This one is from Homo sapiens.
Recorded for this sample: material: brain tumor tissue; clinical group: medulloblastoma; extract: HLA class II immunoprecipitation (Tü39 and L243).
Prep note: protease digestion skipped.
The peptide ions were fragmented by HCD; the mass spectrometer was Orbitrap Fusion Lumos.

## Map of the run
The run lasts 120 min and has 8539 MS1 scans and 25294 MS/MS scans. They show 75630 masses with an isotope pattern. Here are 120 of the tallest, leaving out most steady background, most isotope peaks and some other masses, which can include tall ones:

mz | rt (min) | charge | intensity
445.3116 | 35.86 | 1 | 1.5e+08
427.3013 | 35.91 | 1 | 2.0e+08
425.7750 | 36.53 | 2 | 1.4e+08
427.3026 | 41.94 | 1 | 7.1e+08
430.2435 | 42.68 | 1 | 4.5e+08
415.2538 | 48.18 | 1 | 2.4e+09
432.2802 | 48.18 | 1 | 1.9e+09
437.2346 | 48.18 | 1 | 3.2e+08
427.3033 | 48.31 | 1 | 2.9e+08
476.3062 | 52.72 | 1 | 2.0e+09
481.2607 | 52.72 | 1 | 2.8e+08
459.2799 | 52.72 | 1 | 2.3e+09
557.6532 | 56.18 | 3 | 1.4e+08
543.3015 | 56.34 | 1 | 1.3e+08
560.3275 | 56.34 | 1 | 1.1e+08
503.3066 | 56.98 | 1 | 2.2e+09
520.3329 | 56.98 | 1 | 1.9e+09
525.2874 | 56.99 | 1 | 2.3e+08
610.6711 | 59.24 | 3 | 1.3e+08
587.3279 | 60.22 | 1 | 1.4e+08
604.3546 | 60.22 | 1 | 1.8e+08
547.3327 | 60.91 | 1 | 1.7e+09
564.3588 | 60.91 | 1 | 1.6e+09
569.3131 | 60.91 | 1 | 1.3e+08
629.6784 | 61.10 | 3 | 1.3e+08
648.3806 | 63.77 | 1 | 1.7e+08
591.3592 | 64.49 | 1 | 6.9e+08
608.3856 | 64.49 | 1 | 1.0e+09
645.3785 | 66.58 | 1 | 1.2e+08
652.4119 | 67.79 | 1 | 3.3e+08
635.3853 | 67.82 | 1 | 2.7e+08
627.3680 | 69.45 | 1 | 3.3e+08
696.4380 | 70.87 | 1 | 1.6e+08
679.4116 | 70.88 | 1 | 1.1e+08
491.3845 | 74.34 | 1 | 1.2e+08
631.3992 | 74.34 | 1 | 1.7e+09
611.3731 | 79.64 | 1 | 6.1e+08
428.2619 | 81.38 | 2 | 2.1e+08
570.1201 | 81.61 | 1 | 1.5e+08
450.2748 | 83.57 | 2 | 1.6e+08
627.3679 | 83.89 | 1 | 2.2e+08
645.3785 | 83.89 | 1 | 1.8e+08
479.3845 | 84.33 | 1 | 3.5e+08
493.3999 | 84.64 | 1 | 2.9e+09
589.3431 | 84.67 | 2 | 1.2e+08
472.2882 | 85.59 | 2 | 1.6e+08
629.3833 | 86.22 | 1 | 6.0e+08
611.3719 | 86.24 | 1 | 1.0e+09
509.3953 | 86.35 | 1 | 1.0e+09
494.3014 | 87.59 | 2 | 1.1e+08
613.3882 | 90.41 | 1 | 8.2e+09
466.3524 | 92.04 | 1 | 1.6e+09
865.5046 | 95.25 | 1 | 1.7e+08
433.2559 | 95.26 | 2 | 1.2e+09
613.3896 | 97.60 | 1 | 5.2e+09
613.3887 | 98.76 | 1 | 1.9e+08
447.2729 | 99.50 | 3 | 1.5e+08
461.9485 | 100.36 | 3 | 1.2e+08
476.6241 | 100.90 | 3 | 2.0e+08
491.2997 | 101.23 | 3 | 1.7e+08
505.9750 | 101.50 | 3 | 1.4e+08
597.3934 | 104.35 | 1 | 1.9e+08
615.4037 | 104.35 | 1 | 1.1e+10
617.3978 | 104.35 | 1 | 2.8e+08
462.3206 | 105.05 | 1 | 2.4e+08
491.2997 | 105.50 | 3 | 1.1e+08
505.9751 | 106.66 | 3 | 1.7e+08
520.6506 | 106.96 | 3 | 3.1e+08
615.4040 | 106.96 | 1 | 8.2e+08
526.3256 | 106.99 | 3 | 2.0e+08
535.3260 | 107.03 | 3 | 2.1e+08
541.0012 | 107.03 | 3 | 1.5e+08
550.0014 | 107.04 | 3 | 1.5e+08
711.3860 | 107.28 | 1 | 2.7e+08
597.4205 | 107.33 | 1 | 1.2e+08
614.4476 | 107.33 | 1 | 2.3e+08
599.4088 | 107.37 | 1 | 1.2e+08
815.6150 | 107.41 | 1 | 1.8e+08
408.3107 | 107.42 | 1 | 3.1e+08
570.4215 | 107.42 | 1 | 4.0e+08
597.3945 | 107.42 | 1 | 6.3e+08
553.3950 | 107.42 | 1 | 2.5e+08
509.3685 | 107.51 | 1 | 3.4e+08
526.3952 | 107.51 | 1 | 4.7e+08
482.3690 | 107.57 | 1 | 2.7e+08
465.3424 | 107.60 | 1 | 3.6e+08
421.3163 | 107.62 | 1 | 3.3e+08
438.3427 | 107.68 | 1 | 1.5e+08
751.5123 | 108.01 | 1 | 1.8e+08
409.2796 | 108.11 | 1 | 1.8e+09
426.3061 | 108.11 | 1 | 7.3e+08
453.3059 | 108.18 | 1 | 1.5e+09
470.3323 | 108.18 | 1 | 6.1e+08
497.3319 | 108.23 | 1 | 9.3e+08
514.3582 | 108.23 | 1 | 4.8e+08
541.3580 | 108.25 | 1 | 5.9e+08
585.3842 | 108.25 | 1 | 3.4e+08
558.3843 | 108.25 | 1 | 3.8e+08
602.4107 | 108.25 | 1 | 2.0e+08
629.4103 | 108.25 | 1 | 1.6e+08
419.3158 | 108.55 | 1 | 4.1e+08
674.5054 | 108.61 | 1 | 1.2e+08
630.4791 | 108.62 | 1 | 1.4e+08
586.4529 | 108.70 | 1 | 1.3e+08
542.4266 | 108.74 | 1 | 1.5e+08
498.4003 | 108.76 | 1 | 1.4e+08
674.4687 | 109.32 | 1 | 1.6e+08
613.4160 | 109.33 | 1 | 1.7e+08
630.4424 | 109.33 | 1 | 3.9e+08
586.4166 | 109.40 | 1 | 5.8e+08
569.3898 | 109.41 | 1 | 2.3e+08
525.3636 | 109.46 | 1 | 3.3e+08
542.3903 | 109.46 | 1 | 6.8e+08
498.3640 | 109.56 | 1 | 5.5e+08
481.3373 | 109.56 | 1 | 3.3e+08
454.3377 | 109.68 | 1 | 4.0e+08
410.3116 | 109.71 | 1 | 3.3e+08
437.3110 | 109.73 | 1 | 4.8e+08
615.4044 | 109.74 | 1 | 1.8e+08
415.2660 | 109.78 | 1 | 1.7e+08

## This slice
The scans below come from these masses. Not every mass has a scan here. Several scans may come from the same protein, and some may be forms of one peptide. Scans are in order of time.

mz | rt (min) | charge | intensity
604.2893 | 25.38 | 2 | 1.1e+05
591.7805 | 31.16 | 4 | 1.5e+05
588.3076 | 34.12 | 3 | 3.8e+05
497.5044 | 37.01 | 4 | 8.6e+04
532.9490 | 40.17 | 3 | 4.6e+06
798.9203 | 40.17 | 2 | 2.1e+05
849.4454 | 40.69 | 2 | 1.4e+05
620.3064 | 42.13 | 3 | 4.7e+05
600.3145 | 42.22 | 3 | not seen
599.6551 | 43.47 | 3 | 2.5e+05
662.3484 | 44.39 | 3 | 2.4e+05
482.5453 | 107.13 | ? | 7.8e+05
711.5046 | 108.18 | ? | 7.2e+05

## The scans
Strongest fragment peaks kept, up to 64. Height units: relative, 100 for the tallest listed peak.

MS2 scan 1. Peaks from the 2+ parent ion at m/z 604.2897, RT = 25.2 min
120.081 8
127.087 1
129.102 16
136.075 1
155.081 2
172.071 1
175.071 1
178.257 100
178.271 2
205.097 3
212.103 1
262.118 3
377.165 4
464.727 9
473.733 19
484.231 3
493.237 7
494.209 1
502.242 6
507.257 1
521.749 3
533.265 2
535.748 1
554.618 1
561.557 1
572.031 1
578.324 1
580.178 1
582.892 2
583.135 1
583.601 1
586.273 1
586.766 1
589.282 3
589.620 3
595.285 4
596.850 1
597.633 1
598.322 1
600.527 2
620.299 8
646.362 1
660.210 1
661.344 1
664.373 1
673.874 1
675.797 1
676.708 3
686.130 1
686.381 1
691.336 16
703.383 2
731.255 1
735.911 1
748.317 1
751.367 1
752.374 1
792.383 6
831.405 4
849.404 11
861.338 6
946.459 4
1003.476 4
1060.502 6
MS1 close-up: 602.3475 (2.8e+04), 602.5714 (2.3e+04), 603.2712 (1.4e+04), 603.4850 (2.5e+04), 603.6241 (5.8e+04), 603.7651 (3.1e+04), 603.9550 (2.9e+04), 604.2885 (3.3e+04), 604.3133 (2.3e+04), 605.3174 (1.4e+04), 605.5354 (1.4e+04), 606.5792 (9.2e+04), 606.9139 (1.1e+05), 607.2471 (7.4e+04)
Rank 1: FGGPGTASRPSSS
Est. probability: 0.99
From: Vimentin (VIM, P08670)
Annotated peaks:
y4+: 377.17
y5+: 533.27
y6+: 620.30
y7+: 691.34
y8+: 792.38
y9+: 849.40
y10+: 946.46
y10++: 473.73
y11+: 1003.48
y11++: 502.24
y12+: 1060.50
b2+: 205.10
b3+: 262.12
b9+: 831.41
y2-H2O+: 175.07
y11-H2O++: 493.24
y12-H2O++: 521.75
precursor-H2O++: 595.29
internal GP-CO: 127.09
internal GP: 155.08
internal GGP: 212.10
imm F: 120.08

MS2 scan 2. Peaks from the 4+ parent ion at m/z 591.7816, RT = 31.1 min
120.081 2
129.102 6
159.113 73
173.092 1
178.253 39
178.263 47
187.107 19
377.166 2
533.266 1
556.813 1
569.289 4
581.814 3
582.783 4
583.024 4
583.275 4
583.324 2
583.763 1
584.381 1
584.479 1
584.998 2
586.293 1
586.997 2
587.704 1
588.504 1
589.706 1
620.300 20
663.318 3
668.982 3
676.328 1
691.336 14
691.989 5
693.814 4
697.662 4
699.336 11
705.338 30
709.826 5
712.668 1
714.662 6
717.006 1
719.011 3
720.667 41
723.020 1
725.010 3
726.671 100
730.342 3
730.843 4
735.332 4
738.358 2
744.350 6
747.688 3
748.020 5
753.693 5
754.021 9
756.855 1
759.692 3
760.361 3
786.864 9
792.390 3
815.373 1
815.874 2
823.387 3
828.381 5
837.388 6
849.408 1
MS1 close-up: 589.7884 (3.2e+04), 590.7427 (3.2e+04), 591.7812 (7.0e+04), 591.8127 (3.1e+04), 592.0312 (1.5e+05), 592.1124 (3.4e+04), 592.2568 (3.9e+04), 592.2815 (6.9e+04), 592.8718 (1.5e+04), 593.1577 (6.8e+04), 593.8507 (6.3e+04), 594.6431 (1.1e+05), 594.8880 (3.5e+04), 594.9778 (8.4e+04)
Against scan 1, the neutral mass is about 1156.53 Da heavier. Recurring here: scan 1's y4+, y5+, y6+, y7+, y8+ and y9+.
Rank 1: SVSSSSYRRM(ox)FGGPGTASRPSSS
Est. probability: 0.99
From: Vimentin (VIM, P08670)
Annotated peaks:
y4+: 377.17
y5+: 533.27
y6+: 620.30
y7+: 691.34
y8+: 792.39
y9+: 849.41
y20+++: 697.66
y21+++: 726.67
y22+++: 759.69
b2+: 187.11
b13++: 709.83
b15++: 786.86
b16++: 837.39
b19+++: 663.32
b22+++: 753.69
b16-H2O++: 828.38
a2+: 159.11
internal TA: 173.09
imm F: 120.08
b22+++ isotope: 754.02

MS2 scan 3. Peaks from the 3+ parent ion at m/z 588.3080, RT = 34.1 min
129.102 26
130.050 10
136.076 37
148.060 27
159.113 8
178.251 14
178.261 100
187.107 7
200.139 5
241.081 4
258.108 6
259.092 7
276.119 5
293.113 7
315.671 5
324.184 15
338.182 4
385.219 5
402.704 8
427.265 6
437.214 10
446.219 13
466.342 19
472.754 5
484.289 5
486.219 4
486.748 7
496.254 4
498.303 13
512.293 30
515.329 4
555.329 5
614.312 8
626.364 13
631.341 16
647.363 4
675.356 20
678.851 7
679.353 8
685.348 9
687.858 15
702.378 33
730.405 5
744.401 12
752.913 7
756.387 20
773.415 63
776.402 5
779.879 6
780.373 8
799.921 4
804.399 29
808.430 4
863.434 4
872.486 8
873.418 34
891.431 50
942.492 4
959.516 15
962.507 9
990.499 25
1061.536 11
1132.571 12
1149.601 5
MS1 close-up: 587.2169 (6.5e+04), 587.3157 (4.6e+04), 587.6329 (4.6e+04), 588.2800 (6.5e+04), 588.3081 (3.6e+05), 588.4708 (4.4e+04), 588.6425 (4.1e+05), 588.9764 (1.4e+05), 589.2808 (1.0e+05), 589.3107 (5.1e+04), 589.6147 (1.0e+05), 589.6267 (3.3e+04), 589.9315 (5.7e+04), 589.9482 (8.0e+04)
Rank 1: VRQQYESVAAKNLQE
Est. probability: 0.99
From: Vimentin (VIM, P08670)
Annotated peaks:
y1+: 148.06
y2+: 276.12
y5+: 631.34
y6+: 702.38
y7+: 773.42
y8+: 872.49
y9+: 959.52
b4+: 512.29
b5+: 675.36
b5++: 338.18
b6+: 804.40
b6++: 402.70
b7+: 891.43
b7++: 446.22
b8+: 990.50
b9+: 1061.54
b10+: 1132.57
b12++: 687.86
b13++: 744.40
b14++: 808.43
y1-H2O+: 130.05
y2-H2O+: 258.11
y2-NH3+: 259.09
y4-NH3+: 486.22
y5-NH3+: 614.31
y6-NH3+: 685.35
y7-NH3+: 756.39
y9-NH3+: 942.49
b7-H2O+: 873.42
b7-H2O++: 437.21
b8-H2O++: 486.75
b12-H2O++: 678.85
b12-NH3++: 679.35
b14-NH3++: 799.92
a5+: 647.36
a6+: 776.40
a7+: 863.43
a8+: 962.51
internal SV-CO: 159.11
internal SV: 187.11
internal AK: 200.14
internal YE: 293.11
internal AAKN: 385.22
internal AKNL: 427.27
internal KNLQ: 484.29
imm Y: 136.08

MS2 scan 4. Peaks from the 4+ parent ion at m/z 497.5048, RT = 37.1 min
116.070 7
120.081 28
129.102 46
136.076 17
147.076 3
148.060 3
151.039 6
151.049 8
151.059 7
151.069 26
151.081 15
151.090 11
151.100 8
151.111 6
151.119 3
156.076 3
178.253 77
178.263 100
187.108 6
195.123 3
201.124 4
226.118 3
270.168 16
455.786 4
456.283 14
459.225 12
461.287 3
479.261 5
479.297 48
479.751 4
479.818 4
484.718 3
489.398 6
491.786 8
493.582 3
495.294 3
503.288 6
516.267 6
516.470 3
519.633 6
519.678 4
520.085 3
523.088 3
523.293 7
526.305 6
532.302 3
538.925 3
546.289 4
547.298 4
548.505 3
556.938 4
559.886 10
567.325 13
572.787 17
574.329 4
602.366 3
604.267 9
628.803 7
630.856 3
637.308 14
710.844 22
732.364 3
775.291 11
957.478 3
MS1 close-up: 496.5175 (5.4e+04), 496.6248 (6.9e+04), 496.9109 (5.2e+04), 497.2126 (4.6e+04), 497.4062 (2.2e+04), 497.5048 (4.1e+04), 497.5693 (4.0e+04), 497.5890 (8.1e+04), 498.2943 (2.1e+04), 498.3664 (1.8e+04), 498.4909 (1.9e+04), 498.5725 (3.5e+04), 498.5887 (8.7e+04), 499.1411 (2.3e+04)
Rank 1: KHSTIFENLANKADRDQ
Est. probability: 0.99
From: Serotransferrin (TF, P02787)
Annotated peaks:
y1+: 147.08
y5+: 604.27
y6+: 732.36
y8++: 459.23
y10++: 572.79
y11++: 637.31
y12++: 710.84
b5+: 567.33
b8+: 957.48
imm F: 120.08

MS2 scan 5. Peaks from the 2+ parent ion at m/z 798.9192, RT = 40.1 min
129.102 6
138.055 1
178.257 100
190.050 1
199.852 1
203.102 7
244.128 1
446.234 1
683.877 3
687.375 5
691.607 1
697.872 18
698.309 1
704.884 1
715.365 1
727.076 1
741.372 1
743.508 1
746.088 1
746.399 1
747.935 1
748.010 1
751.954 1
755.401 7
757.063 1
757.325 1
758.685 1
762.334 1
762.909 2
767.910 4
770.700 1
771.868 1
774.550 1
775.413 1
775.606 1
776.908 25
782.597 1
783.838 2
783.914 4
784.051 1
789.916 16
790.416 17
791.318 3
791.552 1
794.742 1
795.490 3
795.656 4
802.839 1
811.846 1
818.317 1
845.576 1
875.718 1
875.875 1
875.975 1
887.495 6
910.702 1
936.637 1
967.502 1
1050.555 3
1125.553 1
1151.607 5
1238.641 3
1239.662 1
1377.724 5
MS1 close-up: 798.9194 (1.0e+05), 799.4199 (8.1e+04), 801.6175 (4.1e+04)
Rank 1: TSTRTYSLGSALRPS
Est. probability: 0.99
From: Vimentin (VIM, P08670)
Annotated peaks:
y2+: 203.10
y7+: 687.38
y9+: 887.50
y10+: 1050.56
y11+: 1151.61
y13++: 704.88
b4+: 446.23
b11+: 1125.55
b12+: 1238.64
b13++: 697.87
b14++: 746.40
b13-NH3+: 1377.72
precursor-H2O++: 789.92
precursor-NH3++: 790.42

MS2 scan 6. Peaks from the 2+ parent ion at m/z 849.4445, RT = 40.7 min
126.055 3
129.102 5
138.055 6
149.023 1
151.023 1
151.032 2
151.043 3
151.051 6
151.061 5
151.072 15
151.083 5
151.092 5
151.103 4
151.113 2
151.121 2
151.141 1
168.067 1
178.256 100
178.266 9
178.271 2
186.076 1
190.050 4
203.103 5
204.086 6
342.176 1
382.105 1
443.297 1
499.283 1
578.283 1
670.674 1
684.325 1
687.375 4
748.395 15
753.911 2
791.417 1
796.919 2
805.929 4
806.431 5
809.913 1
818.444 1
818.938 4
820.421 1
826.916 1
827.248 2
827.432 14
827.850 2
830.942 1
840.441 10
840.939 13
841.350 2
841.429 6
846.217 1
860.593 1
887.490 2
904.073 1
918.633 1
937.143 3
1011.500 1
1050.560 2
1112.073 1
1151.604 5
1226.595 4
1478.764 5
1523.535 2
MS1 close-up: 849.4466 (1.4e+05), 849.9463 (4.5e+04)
Compared with scan 5, this peptide measures about 101.05 Da heavier. Shared peaks include that scan's y7+, y9+, y10+ and y11+. Shifted by that mass, divided by the ion's charge: scan 5's b11+ to 1226.60 (b12+ here), b13++ to 748.40 (b14++ here), b14++ to 796.92 (b15++ here).
Rank 1: TTSTRTYSLGSALRPS
Est. probability: 0.99
From: Vimentin (VIM, P08670)
Annotated peaks:
y7+: 687.38
y9+: 887.49
y10+: 1050.56
y11+: 1151.60
b2+: 203.10
b9+: 1011.50
b11++: 578.28
b12+: 1226.60
b14++: 748.40
b15++: 796.92
y3-NH3+: 342.18
b14-NH3+: 1478.76
precursor-H2O++: 840.44
precursor-H2O++ isotope: 840.94

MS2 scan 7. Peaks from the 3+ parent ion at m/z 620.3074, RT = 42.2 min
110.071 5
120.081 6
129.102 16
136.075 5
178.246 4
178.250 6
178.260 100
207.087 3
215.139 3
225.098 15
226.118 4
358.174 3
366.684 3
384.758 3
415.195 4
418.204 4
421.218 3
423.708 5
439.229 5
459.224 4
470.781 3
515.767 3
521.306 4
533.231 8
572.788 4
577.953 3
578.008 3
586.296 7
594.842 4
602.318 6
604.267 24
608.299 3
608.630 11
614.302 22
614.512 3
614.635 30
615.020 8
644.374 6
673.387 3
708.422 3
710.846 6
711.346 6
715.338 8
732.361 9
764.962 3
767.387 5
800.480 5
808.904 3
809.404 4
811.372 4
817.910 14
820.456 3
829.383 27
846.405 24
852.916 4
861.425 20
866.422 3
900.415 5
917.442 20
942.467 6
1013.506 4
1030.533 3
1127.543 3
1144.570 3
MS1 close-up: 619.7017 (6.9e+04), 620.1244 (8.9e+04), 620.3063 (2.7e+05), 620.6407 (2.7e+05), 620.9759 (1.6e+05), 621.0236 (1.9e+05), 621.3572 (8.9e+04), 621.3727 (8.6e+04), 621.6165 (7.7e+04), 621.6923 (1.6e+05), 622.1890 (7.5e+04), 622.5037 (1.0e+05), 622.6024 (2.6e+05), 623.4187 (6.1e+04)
Against scan 4, the neutral mass is about 128.09 Da lighter. Recurring here: scan 4's y5+, y6+, y8++, y10++ and y12++. Shifted by that mass: that scan's b5+ to 439.23 (b4+ here), b8+ to 829.38 (b7+ here).
Rank 1: HSTIFENLANKADRDQ
Est. probability: 0.99
From: Serotransferrin (TF, P02787)
Annotated peaks:
y3+: 418.20
y4+: 533.23
y5+: 604.27
y6+: 732.36
y6++: 366.68
y7+: 846.41
y7++: 423.71
y8+: 917.44
y8++: 459.22
y9+: 1030.53
y9++: 515.77
y10+: 1144.57
y10++: 572.79
y12++: 710.85
y13++: 767.39
y14++: 817.91
y15++: 861.43
b2+: 225.10
b4+: 439.23
b5+: 586.30
b6+: 715.34
b6++: 358.17
b7+: 829.38
b7++: 415.20
b8+: 942.47
b9+: 1013.51
b10+: 1127.54
y8-NH3+: 900.42
y14-H2O++: 808.90
y14-NH3++: 809.40
y15-NH3++: 852.92
b2-H2O+: 207.09
b4-H2O+: 421.22
b7-H2O+: 811.37
precursor-H2O+++: 614.30
precursor-NH3+++: 614.64
internal TI: 215.14
imm H: 110.07
imm F: 120.08
y12++ isotope: 711.35

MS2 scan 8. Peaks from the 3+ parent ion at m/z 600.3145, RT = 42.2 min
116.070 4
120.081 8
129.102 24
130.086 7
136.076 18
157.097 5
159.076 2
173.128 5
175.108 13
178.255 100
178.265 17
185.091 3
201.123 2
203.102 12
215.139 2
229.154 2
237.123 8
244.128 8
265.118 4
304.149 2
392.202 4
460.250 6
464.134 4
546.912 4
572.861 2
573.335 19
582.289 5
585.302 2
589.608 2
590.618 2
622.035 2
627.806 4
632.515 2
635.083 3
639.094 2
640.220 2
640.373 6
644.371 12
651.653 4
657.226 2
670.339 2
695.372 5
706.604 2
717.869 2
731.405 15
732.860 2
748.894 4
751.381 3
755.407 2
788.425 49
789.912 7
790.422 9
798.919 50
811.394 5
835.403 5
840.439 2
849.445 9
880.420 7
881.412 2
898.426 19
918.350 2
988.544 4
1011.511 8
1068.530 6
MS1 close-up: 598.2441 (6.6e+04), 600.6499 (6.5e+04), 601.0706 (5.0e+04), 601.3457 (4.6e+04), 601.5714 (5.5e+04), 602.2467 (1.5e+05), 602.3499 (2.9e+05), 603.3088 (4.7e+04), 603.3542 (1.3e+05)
Compared with scan 6, the neutral mass is about 101.05 Da heavier. Shared peaks include that scan's b2+ and b9+. Shifted by that mass: that scan's y7+ to 788.43 (y8+ here), y9+ to 988.54 (y10+ here).
Rank 1: TTSTRTYSLGSALRPST
Est. probability: 0.99
From: Vimentin (VIM, P08670)
Annotated peaks:
y3+: 304.15
y4+: 460.25
y5+: 573.34
y6+: 644.37
y7+: 731.41
y8+: 788.43
y10+: 988.54
y14++: 755.41
y15++: 798.92
y16++: 849.45
b2+: 203.10
b7+: 811.39
b8+: 898.43
b9+: 1011.51
b10+: 1068.53
b13++: 670.34
b16++: 840.44
y15-H2O++: 789.91
b2-H2O+: 185.09
b8-H2O+: 880.42
a2+: 175.11
internal SA: 159.08
internal SL-CO: 173.13
internal SL: 201.12
internal TY-CO: 237.12
internal TY: 265.12
imm Y: 136.08

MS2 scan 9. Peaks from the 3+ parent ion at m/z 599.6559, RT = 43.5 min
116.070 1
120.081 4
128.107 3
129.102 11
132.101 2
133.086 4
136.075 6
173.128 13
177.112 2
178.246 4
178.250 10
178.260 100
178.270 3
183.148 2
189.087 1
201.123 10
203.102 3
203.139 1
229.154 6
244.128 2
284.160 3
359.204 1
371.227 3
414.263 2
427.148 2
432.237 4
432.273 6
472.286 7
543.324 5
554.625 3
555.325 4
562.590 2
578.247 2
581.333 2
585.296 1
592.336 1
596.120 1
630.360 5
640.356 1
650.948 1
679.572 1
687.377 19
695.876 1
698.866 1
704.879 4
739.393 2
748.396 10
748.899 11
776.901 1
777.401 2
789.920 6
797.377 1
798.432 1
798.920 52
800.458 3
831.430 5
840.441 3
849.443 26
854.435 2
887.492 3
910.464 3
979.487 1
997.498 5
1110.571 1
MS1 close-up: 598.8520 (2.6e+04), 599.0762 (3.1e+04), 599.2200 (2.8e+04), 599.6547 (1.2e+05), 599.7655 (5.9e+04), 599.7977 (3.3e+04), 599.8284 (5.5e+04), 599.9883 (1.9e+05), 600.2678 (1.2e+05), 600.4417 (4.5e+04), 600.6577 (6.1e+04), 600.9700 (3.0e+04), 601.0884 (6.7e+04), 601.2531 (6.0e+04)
Compared with scan 6, this peptide measures about 99.07 Da heavier. Shared peaks include that scan's y7+ and y9+. Moved by the same mass: that scan's b9+ to 1110.57 (b10+ here).
Rank 1: VTTSTRTYSLGSALRPS
Est. probability: 0.99
From: Vimentin (VIM, P08670)
Annotated peaks:
y2+: 203.10
y3+: 359.20
y4+: 472.29
y5+: 543.32
y6+: 630.36
y7+: 687.38
y8+: 800.46
y9+: 887.49
y13++: 704.88
y14++: 748.40
y15++: 798.92
y16++: 849.44
b2+: 201.12
b8+: 910.46
b9+: 997.50
b10+: 1110.57
y13-H2O++: 695.88
y14-H2O++: 739.39
y15-H2O++: 789.92
y16-H2O++: 840.44
b3-H2O+: 284.16
b9-H2O+: 979.49
a2+: 173.13
internal TS: 189.09
imm Y: 136.08
y14++ isotope: 748.90

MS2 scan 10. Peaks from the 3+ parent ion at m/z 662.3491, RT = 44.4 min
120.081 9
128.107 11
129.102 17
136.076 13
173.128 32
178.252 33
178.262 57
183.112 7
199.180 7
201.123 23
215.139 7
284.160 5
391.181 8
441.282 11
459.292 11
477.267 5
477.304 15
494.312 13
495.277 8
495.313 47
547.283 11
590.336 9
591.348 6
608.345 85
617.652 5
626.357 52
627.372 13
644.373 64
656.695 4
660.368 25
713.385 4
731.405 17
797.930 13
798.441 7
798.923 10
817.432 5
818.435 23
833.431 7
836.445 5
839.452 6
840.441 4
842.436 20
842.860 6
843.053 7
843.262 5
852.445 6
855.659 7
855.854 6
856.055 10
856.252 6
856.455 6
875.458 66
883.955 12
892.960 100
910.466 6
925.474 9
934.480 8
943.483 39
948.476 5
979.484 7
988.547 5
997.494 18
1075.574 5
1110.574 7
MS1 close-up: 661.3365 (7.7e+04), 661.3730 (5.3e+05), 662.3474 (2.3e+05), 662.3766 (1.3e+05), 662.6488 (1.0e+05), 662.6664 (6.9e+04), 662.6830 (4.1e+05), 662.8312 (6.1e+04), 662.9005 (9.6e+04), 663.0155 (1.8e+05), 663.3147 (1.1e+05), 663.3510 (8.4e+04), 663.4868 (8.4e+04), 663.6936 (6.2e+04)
Relative to scan 9, this peptide measures about 188.08 Da heavier. Recurring here: that scan's b2+, b8+, b9+ and b10+. Moved by the same mass: that scan's y2+ to 391.18 (y4+ here), y3+ to 547.28 (y5+ here), y4+ to 660.37 (y6+ here), y5+ to 731.41 (y7+ here), y6+ to 818.44 (y8+ here).
Rank 1: VTTSTRTYSLGSALRPSTS
Est. probability: 0.99
From: Vimentin (VIM, P08670)
Annotated peaks:
y4+: 391.18
y5+: 547.28
y6+: 660.37
y7+: 731.41
y8+: 818.44
y9+: 875.46
y10+: 988.55
y11+: 1075.57
y15++: 798.92
y16++: 842.44
y17++: 892.96
y18++: 943.48
b2+: 201.12
b8+: 910.47
b9+: 997.49
b10+: 1110.57
b15++: 797.93
y16-H2O++: 833.43
y17-H2O++: 883.96
y18-H2O++: 934.48
b2-H2O+: 183.11
b3-H2O+: 284.16
b9-H2O+: 979.48
a2+: 173.13
imm Y: 136.08

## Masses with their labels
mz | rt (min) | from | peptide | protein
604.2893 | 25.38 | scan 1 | FGGPGTASRPSSS | VIM
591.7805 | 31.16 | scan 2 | SVSSSSYRRM(ox)FGGPGTASRPSSS | VIM
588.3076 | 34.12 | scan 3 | VRQQYESVAAKNLQE | VIM
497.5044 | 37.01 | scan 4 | KHSTIFENLANKADRDQ | TF
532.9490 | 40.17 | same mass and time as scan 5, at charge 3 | TSTRTYSLGSALRPS | VIM
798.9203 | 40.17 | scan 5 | TSTRTYSLGSALRPS | VIM
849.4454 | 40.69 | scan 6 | TTSTRTYSLGSALRPS | VIM
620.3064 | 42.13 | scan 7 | HSTIFENLANKADRDQ | TF
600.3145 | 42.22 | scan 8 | TTSTRTYSLGSALRPST | VIM
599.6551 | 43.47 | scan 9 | VTTSTRTYSLGSALRPS | VIM
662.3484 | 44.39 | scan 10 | VTTSTRTYSLGSALRPSTS | VIM
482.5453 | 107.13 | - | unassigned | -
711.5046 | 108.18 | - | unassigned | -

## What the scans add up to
- Scans 1, 2, 3, 5, 6, 8, 9 and 10: 8 peptides of Vimentin (VIM, P08670). These scans cover residues 5-27, 31-49 and 272-286 of its 466 residues.
- Scans 4 and 7: 2 peptides of Serotransferrin (TF, P02787). These scans cover residues 225-241 of its 698 residues.